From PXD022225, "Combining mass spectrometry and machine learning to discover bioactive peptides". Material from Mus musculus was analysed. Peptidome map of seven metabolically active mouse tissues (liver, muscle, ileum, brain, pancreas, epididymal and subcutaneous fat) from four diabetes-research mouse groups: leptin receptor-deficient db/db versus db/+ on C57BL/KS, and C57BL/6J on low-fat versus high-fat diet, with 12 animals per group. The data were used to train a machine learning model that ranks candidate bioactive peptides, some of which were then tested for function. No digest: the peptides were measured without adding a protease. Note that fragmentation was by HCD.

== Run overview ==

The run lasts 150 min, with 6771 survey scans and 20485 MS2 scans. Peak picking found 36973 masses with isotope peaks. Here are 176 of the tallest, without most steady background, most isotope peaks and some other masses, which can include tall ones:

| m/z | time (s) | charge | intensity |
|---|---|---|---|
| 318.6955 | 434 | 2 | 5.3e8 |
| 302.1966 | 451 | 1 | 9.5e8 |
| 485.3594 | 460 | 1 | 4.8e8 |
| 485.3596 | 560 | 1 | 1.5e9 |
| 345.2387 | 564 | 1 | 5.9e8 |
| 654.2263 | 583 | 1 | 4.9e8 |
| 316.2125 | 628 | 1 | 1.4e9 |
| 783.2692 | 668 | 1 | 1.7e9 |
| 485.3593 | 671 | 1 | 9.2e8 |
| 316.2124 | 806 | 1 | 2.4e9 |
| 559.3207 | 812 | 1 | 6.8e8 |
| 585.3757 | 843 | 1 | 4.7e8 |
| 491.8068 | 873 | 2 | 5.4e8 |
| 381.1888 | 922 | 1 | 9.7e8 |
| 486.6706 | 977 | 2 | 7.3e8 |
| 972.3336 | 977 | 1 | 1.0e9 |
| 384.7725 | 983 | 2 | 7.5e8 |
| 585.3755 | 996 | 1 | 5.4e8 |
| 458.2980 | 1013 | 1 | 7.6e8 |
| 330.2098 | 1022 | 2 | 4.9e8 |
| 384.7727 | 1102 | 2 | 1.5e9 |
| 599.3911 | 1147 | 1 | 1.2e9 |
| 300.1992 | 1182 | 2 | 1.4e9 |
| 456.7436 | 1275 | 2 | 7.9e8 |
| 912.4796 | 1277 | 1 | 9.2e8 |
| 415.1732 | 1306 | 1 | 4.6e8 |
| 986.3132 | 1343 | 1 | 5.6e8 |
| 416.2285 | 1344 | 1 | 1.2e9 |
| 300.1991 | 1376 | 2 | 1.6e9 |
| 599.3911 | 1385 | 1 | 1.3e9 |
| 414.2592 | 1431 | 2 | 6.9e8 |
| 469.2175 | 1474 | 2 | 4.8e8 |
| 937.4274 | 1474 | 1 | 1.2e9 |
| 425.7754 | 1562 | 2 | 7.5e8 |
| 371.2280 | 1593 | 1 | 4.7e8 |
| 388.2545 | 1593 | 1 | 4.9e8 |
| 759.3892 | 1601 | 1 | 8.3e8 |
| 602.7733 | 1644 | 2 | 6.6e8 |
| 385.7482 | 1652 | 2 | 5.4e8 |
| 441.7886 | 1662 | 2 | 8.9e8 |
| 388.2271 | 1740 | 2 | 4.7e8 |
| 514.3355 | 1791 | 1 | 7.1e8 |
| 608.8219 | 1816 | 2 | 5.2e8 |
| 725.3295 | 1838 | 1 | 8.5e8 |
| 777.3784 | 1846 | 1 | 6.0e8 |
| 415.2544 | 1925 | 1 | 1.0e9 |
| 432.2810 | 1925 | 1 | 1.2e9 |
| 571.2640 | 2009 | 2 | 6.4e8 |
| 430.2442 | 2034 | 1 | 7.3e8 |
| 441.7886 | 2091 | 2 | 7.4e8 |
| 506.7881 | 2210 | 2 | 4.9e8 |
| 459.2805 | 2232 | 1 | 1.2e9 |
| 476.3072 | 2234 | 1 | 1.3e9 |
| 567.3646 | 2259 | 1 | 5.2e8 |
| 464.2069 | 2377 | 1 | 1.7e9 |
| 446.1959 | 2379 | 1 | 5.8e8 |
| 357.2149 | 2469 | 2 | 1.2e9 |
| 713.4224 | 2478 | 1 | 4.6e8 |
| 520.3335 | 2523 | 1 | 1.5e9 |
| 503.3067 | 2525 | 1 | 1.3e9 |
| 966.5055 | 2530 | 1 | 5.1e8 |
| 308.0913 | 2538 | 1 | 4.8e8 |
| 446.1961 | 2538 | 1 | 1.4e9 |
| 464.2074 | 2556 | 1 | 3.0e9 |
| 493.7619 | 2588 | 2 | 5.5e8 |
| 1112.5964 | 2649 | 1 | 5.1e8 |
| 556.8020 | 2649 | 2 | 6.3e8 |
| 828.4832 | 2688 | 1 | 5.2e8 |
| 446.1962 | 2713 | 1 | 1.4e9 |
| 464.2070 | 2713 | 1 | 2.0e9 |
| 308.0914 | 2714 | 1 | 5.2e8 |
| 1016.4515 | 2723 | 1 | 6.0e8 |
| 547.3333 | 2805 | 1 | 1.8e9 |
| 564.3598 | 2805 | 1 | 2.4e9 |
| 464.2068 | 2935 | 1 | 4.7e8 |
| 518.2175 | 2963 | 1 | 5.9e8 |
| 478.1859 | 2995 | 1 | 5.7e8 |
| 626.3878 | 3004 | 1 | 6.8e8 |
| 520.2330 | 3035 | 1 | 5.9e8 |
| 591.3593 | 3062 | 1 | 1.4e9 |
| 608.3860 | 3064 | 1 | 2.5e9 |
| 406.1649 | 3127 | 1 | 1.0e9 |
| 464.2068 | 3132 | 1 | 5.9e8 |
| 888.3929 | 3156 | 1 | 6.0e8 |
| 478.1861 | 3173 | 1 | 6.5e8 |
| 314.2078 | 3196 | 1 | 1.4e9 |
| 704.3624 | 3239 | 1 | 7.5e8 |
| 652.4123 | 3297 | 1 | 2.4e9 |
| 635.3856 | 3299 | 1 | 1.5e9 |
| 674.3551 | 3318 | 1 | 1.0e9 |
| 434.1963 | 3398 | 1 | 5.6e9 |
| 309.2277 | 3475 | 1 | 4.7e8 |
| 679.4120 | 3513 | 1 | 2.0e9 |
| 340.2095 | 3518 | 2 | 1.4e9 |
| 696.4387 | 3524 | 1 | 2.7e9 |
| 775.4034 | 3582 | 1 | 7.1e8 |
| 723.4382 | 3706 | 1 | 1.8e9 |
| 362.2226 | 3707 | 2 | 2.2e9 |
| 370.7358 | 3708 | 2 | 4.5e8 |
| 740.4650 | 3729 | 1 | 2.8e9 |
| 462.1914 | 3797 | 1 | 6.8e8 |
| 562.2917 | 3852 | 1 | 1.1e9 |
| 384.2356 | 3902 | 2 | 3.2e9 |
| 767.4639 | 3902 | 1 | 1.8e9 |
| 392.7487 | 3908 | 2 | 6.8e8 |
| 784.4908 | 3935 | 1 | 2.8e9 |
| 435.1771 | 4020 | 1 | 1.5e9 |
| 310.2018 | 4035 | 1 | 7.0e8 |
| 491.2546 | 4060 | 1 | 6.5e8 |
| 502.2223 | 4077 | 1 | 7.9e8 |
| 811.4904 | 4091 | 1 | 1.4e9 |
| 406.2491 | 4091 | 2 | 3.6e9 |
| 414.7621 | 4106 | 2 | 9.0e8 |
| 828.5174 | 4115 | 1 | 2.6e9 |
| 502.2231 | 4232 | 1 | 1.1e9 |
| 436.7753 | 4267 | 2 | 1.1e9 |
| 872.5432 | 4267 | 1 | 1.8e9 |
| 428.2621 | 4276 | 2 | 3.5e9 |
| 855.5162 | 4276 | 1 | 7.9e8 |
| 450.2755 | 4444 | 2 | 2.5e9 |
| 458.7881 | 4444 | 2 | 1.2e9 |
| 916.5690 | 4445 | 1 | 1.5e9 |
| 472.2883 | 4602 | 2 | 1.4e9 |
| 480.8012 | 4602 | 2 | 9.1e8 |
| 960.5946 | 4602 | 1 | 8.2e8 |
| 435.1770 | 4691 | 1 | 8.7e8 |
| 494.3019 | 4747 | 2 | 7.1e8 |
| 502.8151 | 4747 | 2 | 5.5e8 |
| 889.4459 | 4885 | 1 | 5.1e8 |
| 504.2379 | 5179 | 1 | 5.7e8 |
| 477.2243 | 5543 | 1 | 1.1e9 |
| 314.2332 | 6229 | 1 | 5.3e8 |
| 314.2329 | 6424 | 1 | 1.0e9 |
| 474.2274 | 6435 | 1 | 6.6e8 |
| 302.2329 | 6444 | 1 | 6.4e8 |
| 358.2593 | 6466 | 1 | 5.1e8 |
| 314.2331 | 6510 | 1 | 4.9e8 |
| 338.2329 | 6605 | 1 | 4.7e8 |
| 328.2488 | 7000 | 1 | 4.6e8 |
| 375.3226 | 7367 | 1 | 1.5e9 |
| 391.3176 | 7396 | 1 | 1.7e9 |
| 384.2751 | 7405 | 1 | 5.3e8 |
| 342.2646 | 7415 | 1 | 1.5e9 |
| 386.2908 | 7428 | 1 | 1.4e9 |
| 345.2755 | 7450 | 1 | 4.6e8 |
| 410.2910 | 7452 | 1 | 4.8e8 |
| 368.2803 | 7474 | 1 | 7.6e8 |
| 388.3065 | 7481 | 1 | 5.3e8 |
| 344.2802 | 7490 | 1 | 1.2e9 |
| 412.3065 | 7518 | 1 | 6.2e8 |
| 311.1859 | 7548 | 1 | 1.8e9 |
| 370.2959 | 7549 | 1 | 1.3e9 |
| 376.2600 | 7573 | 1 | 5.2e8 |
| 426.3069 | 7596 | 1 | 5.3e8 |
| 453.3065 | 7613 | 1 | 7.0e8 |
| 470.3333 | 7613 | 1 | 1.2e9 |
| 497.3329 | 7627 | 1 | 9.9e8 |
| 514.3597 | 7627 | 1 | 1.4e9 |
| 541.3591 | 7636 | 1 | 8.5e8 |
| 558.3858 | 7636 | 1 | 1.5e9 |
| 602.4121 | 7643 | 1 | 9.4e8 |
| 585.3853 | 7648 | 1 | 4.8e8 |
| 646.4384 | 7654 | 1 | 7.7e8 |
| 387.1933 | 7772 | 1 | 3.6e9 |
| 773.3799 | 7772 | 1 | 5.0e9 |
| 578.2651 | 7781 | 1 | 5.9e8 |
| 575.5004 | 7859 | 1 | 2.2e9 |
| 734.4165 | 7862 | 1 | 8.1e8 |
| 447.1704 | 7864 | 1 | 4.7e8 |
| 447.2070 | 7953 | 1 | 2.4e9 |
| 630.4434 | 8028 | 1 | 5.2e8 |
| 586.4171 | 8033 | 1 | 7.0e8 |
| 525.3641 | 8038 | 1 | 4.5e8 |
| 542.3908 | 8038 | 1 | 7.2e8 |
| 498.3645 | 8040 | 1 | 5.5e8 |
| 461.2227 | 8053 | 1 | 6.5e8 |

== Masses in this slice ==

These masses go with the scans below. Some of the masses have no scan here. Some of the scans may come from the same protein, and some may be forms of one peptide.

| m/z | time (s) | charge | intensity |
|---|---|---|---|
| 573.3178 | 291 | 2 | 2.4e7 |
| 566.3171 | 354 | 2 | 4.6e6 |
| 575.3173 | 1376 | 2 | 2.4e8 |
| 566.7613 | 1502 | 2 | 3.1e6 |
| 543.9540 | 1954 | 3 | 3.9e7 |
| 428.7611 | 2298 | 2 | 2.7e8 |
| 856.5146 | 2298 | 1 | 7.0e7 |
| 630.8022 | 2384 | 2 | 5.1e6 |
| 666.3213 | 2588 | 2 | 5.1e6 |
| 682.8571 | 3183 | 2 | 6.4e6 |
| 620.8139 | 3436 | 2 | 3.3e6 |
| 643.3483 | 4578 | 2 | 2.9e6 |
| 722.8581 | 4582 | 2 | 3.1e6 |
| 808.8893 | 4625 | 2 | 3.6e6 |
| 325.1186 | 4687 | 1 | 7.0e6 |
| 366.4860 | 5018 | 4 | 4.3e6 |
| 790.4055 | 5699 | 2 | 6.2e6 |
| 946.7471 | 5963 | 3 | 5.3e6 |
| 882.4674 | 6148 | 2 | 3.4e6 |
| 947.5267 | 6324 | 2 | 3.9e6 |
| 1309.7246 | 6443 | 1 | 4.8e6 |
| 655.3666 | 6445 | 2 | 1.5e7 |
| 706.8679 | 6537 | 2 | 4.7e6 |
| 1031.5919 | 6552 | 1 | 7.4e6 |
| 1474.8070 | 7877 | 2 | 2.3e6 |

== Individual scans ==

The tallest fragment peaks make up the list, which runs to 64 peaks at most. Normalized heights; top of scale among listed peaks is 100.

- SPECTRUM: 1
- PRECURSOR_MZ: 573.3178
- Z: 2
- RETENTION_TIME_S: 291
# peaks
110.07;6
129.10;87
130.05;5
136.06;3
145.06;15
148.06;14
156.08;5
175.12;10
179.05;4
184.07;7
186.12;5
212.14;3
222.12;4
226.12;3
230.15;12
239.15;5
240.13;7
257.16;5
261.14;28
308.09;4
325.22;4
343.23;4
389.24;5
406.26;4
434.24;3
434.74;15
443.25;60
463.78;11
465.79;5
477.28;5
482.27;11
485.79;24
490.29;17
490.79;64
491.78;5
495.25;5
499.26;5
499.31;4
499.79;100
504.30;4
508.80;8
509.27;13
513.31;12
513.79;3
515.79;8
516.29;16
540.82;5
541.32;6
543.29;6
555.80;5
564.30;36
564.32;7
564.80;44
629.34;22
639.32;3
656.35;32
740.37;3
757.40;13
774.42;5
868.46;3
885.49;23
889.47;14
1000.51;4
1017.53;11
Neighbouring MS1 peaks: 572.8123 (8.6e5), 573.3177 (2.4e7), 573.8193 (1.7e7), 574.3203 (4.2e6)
Hits:
1) KQQRDTKLE, 90%
Fragment assignments: y1-H2O 130.05, y1 148.06, int. TK-H2O 212.14, int. TK 230.15, b2-H2O 239.15, b2-NH3 240.13, b2 257.16, y2 261.14, int. TKL-H2O 325.22, int. TKL 343.23, y3 389.24, b7-H2O++ 434.24, b7-NH3++ 434.74, b7++ 443.25, y4 490.29, b8-H2O++ 490.79, b8++ 499.79, y8++ 509.27, b4 541.32, parent-H2O++ 564.32, parent-NH3++ 564.80, b5-NH3 639.32, b5 656.35, b6-NH3 740.37, b6 757.40, b7-NH3 868.46, b7 885.49, y7 889.47, y8-NH3 1000.51, y8 1017.53

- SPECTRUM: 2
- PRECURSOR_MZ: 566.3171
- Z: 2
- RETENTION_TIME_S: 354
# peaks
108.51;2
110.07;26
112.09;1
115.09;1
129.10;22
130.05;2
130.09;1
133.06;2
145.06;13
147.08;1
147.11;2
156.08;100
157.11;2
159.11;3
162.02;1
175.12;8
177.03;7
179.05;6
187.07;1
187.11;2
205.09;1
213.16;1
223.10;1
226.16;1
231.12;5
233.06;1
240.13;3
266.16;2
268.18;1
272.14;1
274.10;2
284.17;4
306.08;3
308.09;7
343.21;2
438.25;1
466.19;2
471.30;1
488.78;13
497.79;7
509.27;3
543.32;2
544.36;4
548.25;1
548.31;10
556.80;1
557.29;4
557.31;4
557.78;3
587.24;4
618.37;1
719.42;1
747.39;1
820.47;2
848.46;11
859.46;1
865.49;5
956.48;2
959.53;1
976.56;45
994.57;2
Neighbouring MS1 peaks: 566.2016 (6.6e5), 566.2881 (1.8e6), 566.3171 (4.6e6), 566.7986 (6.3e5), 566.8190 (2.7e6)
Hits:
1) SVRKFTEKH, 99%
Fragment assignments: H immonium 110.07, R-NH3 immonium 112.09, y1 156.08, a2 159.11, b2 187.11, y2-H2O 266.16, y2 284.17, b3 343.21, b4 471.30, b8++ 488.78, parent-H2O++ 557.31, b5 618.37, b6 719.42, a7 820.47, b7 848.46, b8-NH3 959.53, b8 976.56

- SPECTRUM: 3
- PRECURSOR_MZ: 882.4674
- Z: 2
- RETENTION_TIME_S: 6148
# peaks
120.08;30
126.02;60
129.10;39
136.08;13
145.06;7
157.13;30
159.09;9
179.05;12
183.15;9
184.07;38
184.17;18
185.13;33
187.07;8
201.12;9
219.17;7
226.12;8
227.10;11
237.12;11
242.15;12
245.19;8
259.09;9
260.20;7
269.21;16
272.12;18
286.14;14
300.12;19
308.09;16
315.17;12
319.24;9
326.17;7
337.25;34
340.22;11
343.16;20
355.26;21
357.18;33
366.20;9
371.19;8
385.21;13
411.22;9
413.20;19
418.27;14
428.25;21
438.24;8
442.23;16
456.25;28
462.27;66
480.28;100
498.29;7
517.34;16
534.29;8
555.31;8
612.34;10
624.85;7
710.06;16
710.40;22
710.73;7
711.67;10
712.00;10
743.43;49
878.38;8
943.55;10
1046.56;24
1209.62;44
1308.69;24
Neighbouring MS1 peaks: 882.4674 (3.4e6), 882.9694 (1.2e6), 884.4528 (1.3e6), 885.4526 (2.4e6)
Hits:
1) ALGDVVYCSLPEVGTKL, 99%
Fragment assignments: Y immonium 136.08, a2 157.13, b2 185.13, b3 242.15, y2 260.20, int. GDV 272.12, int. LGD 286.14, int. PEV 326.17, b4 357.18, int. GDVV 371.19, int. LGDV 385.21, y4 418.27, a5 428.25, b5-H2O 438.24, b5 456.25, y5 517.34, b6 555.31, int. PEVGTK 612.34, y7 743.43, y9 943.55, y10 1046.56, y11 1209.62, y12 1308.69

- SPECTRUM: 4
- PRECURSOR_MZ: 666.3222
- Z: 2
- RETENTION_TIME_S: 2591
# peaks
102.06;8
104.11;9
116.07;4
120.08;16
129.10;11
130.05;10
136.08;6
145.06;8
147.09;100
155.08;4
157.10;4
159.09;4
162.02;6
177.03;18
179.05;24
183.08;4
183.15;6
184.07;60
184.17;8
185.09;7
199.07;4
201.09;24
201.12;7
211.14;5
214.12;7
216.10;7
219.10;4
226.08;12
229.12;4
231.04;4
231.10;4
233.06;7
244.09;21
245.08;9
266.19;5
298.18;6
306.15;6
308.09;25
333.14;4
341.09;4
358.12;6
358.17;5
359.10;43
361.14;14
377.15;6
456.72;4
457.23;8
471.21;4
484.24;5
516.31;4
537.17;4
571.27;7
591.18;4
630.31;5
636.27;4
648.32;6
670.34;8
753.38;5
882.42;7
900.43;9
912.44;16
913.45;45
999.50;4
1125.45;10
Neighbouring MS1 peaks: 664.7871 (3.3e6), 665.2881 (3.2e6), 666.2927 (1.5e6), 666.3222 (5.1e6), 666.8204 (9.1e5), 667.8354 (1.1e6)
Hits:
1) SPLSGEVTEVNEA, 90%
Fragment assignments: E immonium 102.06, a2 157.10, b2 185.09, y2-H2O 201.09, y2 219.10, b3 298.18, y3 333.14, b6 571.27, b7 670.34, b8-H2O 753.38, b9-H2O 882.42, b9 900.43, b10 999.50

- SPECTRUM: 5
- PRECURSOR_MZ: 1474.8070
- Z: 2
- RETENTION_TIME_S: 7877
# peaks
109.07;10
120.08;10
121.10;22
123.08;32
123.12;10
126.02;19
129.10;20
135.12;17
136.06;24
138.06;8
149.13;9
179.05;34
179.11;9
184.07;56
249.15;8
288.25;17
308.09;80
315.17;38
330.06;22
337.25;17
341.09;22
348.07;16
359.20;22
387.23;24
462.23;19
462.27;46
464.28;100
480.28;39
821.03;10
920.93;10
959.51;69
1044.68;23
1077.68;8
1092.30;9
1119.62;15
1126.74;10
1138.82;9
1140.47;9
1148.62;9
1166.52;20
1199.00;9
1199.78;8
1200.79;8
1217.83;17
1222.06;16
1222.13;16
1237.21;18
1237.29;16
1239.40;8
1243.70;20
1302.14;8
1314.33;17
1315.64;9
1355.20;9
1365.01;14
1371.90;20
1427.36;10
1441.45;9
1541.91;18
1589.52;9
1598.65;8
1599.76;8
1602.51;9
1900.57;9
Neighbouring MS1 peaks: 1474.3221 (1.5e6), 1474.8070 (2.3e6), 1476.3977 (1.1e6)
Hits: none found

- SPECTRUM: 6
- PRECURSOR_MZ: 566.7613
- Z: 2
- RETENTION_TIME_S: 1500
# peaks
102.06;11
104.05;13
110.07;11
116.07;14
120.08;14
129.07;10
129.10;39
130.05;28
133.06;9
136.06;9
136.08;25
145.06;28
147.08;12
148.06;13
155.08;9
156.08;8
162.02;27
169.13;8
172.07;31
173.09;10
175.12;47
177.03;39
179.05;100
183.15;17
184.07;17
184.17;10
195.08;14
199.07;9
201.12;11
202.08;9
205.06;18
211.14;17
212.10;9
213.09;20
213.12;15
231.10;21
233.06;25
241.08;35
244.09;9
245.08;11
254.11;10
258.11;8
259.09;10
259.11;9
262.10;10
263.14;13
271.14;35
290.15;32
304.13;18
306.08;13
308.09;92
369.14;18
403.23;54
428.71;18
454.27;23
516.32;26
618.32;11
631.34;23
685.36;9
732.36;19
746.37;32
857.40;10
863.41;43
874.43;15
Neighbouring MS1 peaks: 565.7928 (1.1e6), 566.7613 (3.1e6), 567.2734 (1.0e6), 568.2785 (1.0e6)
Hits:
1) EEQDDILDR, 99%
Fragment assignments: a1 102.06, y1 175.12, a2 231.10, b2-H2O 241.08, b2 259.09, y2 290.15, b3-H2O 369.14, y3 403.23, y7-H2O++ 428.71, y4 516.32, y5 631.34, y6 746.37, y7-NH3 857.40, y7 874.43

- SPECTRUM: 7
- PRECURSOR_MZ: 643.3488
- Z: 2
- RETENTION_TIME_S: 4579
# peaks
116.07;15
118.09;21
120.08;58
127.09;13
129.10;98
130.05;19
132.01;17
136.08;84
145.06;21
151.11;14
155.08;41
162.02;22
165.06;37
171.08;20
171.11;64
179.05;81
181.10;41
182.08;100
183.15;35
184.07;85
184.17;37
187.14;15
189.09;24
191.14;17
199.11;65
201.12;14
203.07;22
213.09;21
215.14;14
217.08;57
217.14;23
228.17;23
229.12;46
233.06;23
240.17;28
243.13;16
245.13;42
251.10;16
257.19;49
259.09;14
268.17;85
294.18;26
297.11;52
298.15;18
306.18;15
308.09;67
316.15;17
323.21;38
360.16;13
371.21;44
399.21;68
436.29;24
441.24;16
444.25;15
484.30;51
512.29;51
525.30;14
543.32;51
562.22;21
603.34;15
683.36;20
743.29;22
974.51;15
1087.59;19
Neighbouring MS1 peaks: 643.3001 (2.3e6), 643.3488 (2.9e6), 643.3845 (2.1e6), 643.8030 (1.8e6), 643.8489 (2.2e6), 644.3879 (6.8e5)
Hits:
1) PTLEELKVEEV, 99%
Fragment assignments: y1 118.09, a2 171.11, b2-H2O 181.10, b2 199.11, y2-H2O 229.12, b3-H2O 294.18, b4 441.24, y5 603.34, b6 683.36, y8 974.51, y9 1087.59

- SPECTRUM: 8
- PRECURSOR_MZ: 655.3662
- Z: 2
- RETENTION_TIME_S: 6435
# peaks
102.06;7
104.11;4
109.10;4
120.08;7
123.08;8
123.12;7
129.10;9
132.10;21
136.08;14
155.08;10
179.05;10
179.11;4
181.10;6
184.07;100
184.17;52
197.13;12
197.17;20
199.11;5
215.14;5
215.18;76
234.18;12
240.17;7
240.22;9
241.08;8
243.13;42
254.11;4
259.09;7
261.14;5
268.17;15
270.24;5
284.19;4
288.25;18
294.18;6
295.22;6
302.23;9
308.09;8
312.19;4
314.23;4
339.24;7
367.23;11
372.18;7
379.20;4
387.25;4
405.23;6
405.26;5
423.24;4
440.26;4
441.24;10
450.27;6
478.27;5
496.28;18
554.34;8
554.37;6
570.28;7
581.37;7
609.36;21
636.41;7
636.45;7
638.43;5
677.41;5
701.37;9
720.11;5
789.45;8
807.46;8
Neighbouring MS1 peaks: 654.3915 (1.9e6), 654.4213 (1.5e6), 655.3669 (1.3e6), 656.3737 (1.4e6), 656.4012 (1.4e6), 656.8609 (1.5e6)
Hits:
1) PGIVELPTLEEL, 99%
Fragment assignments: E immonium 102.06, y1 132.10, b2 155.08, a3 240.17, y2-H2O 243.13, y2 261.14, b3 268.17, int. LPT-H2O 294.18, int. LPT 312.19, a4 339.24, b4 367.23, y3-H2O 372.18, int. ELPT 441.24, b5-H2O 478.27, b5 496.28, int. PTLEE 570.28, a6 581.37, b6 609.36, y6 701.37, b8-H2O 789.45, b8 807.46

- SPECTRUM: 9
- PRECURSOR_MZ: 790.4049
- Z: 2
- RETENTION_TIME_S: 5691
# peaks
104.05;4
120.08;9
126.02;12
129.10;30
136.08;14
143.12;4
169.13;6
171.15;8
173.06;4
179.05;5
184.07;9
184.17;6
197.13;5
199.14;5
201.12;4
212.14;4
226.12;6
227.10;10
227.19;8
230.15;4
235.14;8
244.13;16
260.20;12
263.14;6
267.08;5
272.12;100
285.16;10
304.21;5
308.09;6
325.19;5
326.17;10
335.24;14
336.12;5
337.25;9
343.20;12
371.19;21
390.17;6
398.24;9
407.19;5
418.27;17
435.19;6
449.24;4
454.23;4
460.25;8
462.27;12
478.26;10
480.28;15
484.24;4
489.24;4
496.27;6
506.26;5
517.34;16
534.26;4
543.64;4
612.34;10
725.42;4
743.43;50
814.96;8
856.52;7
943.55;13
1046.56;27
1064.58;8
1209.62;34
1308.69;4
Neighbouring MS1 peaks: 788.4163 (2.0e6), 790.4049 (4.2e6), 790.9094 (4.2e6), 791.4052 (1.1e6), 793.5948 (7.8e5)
Relative to scan 3, the neutral mass is about 184.12 Da lighter. The peaks in common include that scan's y2, y4, y5, y7, y9, y10, y11 and y12. Shifted by that mass: scan 3's b4 to 173.06 (b2 here), b5 to 272.12 (b3 here), b6 to 371.19 (b4 here).
Hits:
1) GDVVYCSLPEVGTKL, 99%
Fragment assignments: Y immonium 136.08, int. VV-CO 171.15, b2 173.06, int. VV 199.14, int. SL 201.12, int. TK-H2O 212.14, int. PE 227.10, int. TK 230.15, int. VY-CO 235.14, a3 244.13, y2 260.20, int. VY 263.14, int. YC 267.08, b3 272.12, int. PEV 326.17, a4 343.20, b4 371.19, y4 418.27, int. PEVGT 484.24, a5 506.26, y5 517.34, b5 534.26, int. PEVGTK 612.34, y7-H2O 725.42, y7 743.43, y8 856.52, y9 943.55, y10 1046.56, y11 1209.62, y12 1308.69

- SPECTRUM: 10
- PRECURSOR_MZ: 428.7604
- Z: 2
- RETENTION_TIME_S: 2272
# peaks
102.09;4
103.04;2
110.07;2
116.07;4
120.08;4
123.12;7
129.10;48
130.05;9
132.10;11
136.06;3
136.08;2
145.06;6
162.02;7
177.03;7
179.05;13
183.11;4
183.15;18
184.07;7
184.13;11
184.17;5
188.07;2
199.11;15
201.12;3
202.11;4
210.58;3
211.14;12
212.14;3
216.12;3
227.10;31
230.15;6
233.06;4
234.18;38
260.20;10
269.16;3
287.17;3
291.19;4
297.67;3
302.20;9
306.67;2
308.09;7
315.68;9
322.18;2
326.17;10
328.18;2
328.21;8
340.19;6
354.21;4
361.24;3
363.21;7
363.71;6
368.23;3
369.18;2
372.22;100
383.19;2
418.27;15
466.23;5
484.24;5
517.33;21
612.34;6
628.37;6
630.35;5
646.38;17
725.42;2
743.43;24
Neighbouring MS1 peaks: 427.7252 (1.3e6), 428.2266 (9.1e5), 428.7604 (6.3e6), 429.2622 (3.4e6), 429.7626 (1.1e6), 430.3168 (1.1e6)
Relative to scan 9, the neutral mass is about 723.29 Da lighter. The peaks in common include that scan's y2, y4, y5 and y7.
Hits:
1) LPEVGTKL, 99%
Fragment assignments: y1 132.10, a2 183.15, int. PE-CO 199.11, y4-NH3++ 201.12, b2 211.14, int. TK-H2O 212.14, int. PE 227.10, int. TK 230.15, y2 260.20, int. GTK-H2O 269.16, int. GTK 287.17, b3-H2O 322.18, int. PEV 326.17, b3 340.19, b7-H2O++ 354.21, y3 361.24, b7++ 363.21, y7-NH3++ 363.71, y7++ 372.22, int. PEVG 383.19, y4 418.27, int. PEVGT 484.24, y5 517.33, int. PEVGTK 612.34, y6-H2O 628.37, y6 646.38, b7 725.42, y7 743.43

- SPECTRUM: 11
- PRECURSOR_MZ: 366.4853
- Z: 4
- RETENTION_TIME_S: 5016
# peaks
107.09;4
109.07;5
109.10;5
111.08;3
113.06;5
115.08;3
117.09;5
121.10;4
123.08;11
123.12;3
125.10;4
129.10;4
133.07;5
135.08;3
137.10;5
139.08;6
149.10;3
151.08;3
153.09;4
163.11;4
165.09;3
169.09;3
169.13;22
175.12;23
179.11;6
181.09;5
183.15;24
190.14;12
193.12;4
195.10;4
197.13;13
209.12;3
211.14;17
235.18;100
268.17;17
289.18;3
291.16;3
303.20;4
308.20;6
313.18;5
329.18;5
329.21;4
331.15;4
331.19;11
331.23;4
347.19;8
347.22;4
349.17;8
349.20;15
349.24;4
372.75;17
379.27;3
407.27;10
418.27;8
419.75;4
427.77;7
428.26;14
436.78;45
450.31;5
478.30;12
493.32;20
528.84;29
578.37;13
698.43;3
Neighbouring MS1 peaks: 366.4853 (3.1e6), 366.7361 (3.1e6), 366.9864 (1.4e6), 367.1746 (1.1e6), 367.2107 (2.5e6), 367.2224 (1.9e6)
Hits:
1) PLPVALQTRLAKR, 99%
Fragment assignments: y1 175.12, a2 183.15, b2 211.14, int. PVA 268.17, b3 308.20, y8+++ 329.21, y6++ 372.75, a4 379.27, b4 407.27, y11+++ 418.27, y7-H2O++ 427.77, y7-NH3++ 428.26, y7++ 436.78, a5 450.31, b5 478.30, y8++ 493.32, y9++ 528.84, y10++ 578.37

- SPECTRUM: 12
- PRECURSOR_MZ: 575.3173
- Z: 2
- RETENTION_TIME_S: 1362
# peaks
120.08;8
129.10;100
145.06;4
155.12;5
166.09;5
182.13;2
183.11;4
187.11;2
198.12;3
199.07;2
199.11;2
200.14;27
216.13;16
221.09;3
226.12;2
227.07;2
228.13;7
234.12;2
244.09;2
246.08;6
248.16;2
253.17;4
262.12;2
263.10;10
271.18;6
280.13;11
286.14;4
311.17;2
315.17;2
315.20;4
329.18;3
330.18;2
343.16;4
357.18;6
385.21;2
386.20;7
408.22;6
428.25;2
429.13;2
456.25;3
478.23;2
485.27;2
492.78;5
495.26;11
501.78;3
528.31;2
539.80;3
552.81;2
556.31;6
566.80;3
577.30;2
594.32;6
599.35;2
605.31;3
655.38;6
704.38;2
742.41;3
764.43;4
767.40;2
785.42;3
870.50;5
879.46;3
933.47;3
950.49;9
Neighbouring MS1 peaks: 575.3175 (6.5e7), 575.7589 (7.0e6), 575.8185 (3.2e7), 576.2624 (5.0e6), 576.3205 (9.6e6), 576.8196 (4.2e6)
Hits: unidentified
Some peaks fit a peptide that may have been co-isolated: AKADGIVSKNF, 2+, precursor 575.32. Ions: y1 166.09, b2 200.14, b3 271.18, y2 280.13, b4 386.20, y3 408.22, y4 495.26, b6 556.31, y5 594.32, b7 655.38, b8 742.41, y7 764.43, b9 870.50, y8 879.46, y9 950.49

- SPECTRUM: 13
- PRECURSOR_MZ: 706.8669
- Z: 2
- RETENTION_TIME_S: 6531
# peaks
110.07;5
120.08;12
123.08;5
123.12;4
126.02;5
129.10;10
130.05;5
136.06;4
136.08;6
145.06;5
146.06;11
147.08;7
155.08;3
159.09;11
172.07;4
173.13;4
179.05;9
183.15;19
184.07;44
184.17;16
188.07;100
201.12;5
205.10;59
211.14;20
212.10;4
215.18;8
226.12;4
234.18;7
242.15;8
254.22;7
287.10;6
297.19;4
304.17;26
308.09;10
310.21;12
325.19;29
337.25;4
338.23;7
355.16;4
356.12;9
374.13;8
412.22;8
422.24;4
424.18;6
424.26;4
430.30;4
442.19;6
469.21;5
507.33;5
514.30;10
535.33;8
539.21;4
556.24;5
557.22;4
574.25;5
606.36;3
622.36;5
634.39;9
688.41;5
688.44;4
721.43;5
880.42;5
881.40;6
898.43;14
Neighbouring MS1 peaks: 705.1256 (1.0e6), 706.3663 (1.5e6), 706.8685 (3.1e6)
Hits:
1) PGGISPLQQMVASGA, 90%
Fragment assignments: y2 147.08, b2 155.08, b3 212.10, a4 297.19, b4 325.19, b5 412.22, b7 622.36

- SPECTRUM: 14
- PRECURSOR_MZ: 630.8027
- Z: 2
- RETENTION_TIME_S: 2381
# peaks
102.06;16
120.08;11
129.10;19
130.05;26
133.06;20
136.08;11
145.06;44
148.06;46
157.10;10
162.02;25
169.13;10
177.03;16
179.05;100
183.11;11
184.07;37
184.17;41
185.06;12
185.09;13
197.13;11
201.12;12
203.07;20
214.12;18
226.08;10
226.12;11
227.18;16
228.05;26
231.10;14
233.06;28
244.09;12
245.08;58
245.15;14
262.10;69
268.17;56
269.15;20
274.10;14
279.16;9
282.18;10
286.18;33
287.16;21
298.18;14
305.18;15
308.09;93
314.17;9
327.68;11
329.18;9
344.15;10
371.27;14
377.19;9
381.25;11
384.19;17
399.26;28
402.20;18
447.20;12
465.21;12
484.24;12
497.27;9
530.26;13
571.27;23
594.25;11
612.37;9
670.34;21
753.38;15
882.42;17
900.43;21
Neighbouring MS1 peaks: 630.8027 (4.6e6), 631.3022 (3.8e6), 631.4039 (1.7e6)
Relative to scan 4, this peptide measures about 71.04 Da lighter. Recurring here: scan 4's b2, b3, b6, b7 and b9. Moved by the same mass: that scan's y2 to 148.06 (y1 here), y3 to 262.10 (y2 here).
Hits:
1) SPLSGEVTEVNE, 99%
Fragment assignments: E immonium 102.06, y1-H2O 130.05, y1 148.06, a2 157.10, b2 185.09, y2-H2O 244.09, y2-NH3 245.08, y2 262.10, int. SGE 274.10, b3 298.18, y3-NH3 344.15, int. PLSGE 484.24, b6 571.27, b7 670.34, b8-H2O 753.38, b9-H2O 882.42, b9 900.43

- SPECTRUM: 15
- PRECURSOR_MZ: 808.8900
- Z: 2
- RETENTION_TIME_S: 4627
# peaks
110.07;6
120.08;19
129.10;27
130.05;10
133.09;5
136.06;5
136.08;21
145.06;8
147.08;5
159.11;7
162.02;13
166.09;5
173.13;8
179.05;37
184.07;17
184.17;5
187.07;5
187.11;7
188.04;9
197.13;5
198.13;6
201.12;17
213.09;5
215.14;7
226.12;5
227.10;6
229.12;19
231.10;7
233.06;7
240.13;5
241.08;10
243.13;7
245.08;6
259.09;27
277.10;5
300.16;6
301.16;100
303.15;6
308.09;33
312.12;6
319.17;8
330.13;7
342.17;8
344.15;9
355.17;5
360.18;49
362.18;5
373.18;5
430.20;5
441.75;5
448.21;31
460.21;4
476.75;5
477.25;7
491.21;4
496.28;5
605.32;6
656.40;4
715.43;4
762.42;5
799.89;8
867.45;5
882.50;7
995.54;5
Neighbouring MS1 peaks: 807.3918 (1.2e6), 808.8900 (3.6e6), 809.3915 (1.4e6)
Hits:
1) EEAYEKYVKSIEE, 99%
Fragment assignments: y1-H2O 130.05, Y immonium 136.08, a2 231.10, b2-H2O 241.08, b2 259.09, y2 277.10, b3-H2O 312.12, b3 330.13, y5 605.32, parent-H2O++ 799.89, y7 867.45, y8 995.54

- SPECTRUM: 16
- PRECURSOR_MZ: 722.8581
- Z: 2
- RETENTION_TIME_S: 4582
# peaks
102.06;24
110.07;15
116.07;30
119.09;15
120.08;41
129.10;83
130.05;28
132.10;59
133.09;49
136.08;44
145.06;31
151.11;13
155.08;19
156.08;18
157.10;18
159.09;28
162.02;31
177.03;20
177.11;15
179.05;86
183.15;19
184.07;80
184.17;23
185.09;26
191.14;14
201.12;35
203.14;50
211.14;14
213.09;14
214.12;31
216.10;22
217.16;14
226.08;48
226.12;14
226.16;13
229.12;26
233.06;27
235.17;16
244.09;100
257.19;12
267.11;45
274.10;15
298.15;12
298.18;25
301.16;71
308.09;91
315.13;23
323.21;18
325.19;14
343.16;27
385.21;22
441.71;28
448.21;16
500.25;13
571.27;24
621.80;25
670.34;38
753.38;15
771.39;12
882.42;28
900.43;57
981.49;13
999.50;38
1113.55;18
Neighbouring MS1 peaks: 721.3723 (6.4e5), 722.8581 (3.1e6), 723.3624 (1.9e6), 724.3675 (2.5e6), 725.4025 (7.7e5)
Against scan 4, this peptide measures about 113.07 Da heavier. The peaks in common include that scan's b2, b3, b6, b7, b9 and b10.
Hits:
1) SPLSGEVTEVNEAL, 90%
Fragment assignments: E immonium 102.06, y1 132.10, a2 157.10, b2 185.09, y2 203.14, int. SGE 274.10, b3 298.18, int. NEA 315.13, int. EVN 343.16, b4 385.21, b6 571.27, b7 670.34, b8-H2O 753.38, b8 771.39, b9-H2O 882.42, b9 900.43, b10-H2O 981.49, b10 999.50, b11 1113.55

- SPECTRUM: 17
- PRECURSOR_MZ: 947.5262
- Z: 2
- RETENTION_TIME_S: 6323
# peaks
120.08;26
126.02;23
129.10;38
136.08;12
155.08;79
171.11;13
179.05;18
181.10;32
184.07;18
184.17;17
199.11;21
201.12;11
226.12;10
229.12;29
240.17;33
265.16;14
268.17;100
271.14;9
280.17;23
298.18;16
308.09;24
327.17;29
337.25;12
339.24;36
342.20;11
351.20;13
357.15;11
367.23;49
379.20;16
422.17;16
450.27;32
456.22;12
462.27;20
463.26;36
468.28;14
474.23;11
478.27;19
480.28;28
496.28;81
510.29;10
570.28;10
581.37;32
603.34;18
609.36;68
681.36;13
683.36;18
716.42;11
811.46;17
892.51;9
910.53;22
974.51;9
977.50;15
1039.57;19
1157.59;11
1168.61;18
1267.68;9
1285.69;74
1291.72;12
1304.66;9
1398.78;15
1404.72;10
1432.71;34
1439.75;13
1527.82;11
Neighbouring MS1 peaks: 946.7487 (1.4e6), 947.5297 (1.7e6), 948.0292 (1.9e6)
Against scan 8, the neutral mass is about 584.32 Da heavier. Recurring here: scan 8's b2, b3, b4, b5 and b6. Moved by the same mass: that scan's y1 to 716.42 (y6 here), y6 to 1285.69 (y11 here).
Hits:
1) PGIVELPTLEELKVEEV, 99%
Fragment assignments: b2 155.08, int. GI 171.11, int. PT-H2O 181.10, int. PT 199.11, y2-H2O 229.12, a3 240.17, b3 268.17, a4 339.24, int. IVE 342.20, b4 367.23, a5 468.28, b5-H2O 478.27, b5 496.28, int. PTLEE 570.28, a6 581.37, y5 603.34, b6 609.36, int. PTLEEL 683.36, y6 716.42, y8 974.51, y11-H2O 1267.68, y11 1285.69, b12 1291.72, y12 1398.78, y13 1527.82

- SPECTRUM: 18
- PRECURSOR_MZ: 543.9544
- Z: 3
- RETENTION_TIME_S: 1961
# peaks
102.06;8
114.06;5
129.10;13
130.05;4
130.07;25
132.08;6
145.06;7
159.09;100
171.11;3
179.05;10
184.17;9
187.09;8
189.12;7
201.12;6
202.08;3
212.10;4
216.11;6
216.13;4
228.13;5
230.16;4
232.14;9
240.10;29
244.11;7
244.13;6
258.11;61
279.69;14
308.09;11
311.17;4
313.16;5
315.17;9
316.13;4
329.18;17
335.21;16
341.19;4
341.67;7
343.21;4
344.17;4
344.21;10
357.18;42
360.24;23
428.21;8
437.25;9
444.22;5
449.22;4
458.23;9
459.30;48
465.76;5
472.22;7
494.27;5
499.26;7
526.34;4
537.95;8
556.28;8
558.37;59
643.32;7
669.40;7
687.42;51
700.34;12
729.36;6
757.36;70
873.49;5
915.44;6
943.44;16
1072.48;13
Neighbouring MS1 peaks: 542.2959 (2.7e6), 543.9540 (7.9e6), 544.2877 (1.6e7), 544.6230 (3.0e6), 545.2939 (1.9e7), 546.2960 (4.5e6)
Hits:
1) [Acetyl]-AARSAGSGGWEVVKRG, 99%
Fragment assignments: E immonium 102.06, b1 114.06, int. GS 145.06, W immonium 159.09, int. GSG 202.08, int. GW-CO 216.11, y4++ 230.16, y2 232.14, int. GW 244.11, y5++ 279.69, b7-H2O++ 313.16, int. WE 316.13, y6-H2O++ 335.21, b3 341.19, b8-H2O++ 341.67, y3-NH3 343.21, y6++ 344.21, y3 360.24, y7++ 437.25, y4 459.30, y8++ 465.76, b10++ 472.22, y9++ 494.27, b5 499.26, parent-H2O+++ 537.95, b6 556.28, y5 558.37, b7 643.32, y6-H2O 669.40, y6 687.42, b8 700.34, a9 729.36, b9 757.36, y7 873.49, a10 915.44, b10 943.44, b11 1072.48

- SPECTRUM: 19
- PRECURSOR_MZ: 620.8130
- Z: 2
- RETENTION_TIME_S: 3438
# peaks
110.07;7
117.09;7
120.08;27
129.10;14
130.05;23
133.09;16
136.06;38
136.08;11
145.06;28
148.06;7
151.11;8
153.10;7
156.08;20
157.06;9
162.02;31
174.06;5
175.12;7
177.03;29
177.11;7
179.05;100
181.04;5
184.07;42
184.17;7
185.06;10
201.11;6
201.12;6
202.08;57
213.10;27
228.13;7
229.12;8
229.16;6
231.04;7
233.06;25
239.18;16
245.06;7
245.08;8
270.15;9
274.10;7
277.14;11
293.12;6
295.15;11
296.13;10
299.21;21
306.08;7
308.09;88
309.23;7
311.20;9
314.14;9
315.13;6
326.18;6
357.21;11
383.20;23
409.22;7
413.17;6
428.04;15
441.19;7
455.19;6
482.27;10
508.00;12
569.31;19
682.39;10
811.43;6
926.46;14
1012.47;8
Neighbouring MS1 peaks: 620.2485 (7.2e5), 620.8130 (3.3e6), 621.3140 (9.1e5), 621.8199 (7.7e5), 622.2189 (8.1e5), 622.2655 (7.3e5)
Hits:
1) SNLDELSVGLGH, 99%
Fragment assignments: H immonium 110.07, y1 156.08, b2-H2O 184.07, b2-NH3 185.06, b2 202.08, y2 213.10, int. GLG 228.13, y3 326.18, int. LSVG 357.21, y4 383.20, b4-NH3 413.17, y5 482.27, y6 569.31, y7 682.39, y8 811.43, y9 926.46

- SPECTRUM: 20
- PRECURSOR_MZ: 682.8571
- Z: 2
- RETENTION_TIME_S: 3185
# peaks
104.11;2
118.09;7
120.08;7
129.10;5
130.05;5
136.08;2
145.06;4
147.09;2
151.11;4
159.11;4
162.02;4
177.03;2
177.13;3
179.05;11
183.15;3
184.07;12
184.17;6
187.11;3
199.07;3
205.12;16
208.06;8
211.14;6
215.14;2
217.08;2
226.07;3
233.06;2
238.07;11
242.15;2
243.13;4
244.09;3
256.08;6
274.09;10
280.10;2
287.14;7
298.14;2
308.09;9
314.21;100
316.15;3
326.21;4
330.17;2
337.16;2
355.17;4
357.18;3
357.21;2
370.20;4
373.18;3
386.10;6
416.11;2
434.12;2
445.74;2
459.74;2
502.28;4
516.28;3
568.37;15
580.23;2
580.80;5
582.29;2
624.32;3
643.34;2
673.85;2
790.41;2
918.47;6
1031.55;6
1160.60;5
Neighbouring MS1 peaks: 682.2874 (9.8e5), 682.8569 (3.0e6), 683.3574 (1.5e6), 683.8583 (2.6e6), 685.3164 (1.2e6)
Hits:
1) KKQEEFGALESV, 99%
Fragment assignments: y1 118.09, F immonium 120.08, y2-H2O 187.11, y2 205.12, y3-H2O 316.15, b8++ 459.74, b9++ 516.28, b10++ 580.80, b11++ 624.32, b5 643.34, parent-H2O++ 673.85, b6 790.41, b8 918.47, b9 1031.55, b10 1160.60

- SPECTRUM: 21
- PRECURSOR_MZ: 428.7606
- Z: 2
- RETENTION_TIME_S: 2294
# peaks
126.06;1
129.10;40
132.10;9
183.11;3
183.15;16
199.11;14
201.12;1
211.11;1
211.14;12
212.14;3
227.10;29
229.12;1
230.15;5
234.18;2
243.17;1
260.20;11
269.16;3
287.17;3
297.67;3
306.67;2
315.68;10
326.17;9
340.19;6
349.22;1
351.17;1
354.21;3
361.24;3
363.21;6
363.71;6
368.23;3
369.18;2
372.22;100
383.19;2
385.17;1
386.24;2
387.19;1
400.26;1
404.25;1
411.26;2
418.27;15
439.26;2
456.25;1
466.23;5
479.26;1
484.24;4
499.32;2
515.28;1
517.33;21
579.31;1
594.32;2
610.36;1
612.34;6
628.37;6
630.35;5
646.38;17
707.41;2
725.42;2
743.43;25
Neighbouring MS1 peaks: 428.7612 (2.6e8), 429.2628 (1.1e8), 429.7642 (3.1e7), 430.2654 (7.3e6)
Same precursor as scan 10 and at about the same time. The peaks in common include that scan's y1, y2, y3, y4, y5, y6, y7 and y7++.
Hits:
1) LPEVGTKL, 99%
Fragment assignments: y1 132.10, a2 183.15, int. PE-CO 199.11, y4-NH3++ 201.12, int. EV-H2O 211.11, b2 211.14, int. TK-H2O 212.14, int. PE 227.10, int. EV 229.12, int. TK 230.15, y2-NH3 243.17, y2 260.20, int. GTK-H2O 269.16, int. GTK 287.17, int. PEV 326.17, b3 340.19, b7-H2O++ 354.21, y3 361.24, b7++ 363.21, y7-NH3++ 363.71, y7++ 372.22, int. PEVG 383.19, int. VGTK 386.24, int. EVGT 387.19, y4-H2O 400.26, a4 411.26, y4 418.27, b4 439.26, int. PEVGT 484.24, y5-H2O 499.32, y5 517.33, b6-H2O 579.31, int. PEVGTK 612.34, y6-H2O 628.37, y6 646.38, b7-H2O 707.41, b7 725.42, y7 743.43

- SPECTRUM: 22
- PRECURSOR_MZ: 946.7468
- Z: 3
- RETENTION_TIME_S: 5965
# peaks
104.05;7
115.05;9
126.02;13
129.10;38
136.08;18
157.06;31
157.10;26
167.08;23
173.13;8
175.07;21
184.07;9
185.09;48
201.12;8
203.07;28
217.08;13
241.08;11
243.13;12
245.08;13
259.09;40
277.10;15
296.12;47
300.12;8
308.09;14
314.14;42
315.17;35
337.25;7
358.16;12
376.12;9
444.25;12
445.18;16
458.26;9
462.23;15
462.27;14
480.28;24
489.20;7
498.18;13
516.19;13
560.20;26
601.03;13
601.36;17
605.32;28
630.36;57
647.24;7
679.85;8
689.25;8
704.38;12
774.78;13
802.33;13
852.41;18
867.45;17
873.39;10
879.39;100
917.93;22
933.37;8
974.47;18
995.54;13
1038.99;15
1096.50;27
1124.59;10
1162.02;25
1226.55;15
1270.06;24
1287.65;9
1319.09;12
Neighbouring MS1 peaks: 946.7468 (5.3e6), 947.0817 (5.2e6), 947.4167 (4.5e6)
Relative to scan 15, the neutral mass is about 1221.45 Da heavier. The peaks in common include that scan's y2, y5, y7 and y8.
Hits:
1) SDPSEMDELMSEEAYEKYVKSIEE, 99%
Fragment assignments: M immonium 104.05, Y immonium 136.08, a2 175.07, b2 203.07, y2-H2O 259.09, y2 277.10, int. PSE-H2O 296.12, b3 300.12, int. PSE 314.14, int. DEL 358.16, int. EMD 376.12, int. PSEM 445.18, int. KSIE 458.26, int. MDEL 489.20, b5-H2O 498.18, b5 516.19, int. PSEMD 560.20, y5 605.32, b6 647.24, y11++ 679.85, int. PSEMDE 689.25, y6 704.38, y14++ 852.41, y7 867.45, y22+++ 879.39, y15++ 917.93, y16++ 974.47, y8 995.54, y17++ 1038.99, y18++ 1096.50, y9 1124.59, y19++ 1162.02, y20++ 1226.55, y21++ 1270.06, y10 1287.65

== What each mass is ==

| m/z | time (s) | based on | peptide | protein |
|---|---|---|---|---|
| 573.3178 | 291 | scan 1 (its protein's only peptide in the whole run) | KQQRDTKLE | Gpi (rests on one peptide) |
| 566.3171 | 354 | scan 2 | SVRKFTEKH | Gcsh |
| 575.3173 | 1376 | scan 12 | unknown | - |
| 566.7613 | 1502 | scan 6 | EEQDDILDR | Snap29 |
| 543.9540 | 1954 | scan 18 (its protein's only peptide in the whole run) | [Acetyl]-AARSAGSGGWEVVKRG | Tmem214 (rests on one peptide) |
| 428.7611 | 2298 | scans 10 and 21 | LPEVGTKL | Gcsh |
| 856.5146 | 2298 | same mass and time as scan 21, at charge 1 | LPEVGTKL | Gcsh |
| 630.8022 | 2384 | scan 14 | SPLSGEVTEVNE | Gcsh |
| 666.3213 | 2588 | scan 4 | SPLSGEVTEVNEA | Gcsh |
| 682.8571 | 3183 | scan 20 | KKQEEFGALESV | Gcsh |
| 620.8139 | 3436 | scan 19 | SNLDELSVGLGH | Snap29 |
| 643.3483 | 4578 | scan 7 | PTLEELKVEEV | Ndufa8 |
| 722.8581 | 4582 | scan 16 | SPLSGEVTEVNEAL | Gcsh |
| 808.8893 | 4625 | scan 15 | EEAYEKYVKSIEE | Gcsh |
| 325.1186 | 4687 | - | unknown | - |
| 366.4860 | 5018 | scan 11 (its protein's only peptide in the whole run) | PLPVALQTRLAKR | Pqbp1 (rests on one peptide) |
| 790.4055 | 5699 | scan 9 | GDVVYCSLPEVGTKL | Gcsh |
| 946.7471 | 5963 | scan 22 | SDPSEMDELMSEEAYEKYVKSIEE | Gcsh |
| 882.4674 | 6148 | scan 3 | ALGDVVYCSLPEVGTKL | Gcsh |
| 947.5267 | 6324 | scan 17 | PGIVELPTLEELKVEEV | Ndufa8 |
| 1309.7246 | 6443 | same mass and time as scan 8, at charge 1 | PGIVELPTLEEL | Ndufa8 |
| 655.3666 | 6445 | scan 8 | PGIVELPTLEEL | Ndufa8 |
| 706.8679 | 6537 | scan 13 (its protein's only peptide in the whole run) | PGGISPLQQMVASGA | Slc25a39 (rests on one peptide) |
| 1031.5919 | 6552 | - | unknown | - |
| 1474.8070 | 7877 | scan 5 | unknown | - |

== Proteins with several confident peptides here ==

- Scans 2, 3, 4, 9, 10, 14, 15, 16, 20, 21 and 22: 10 peptides of Glycine cleavage system H protein, mitochondrial (Gcsh, Q91WK5). These scans cover residues 46-54, 75-103, 111-124 and 147-170 of its 170 residues.
- Scans 6 and 19: 2 peptides of Synaptosomal-associated protein 29 (Snap29, Q9ERB0). These scans cover residues 206-217 and 230-238 of its 260 residues.
- Scans 7, 8 and 17: 3 peptides of NADH dehydrogenase [ubiquinone] 1 alpha subcomplex subunit 8 (Ndufa8, Q9DCJ5). These scans cover residues 2-18 of its 172 residues.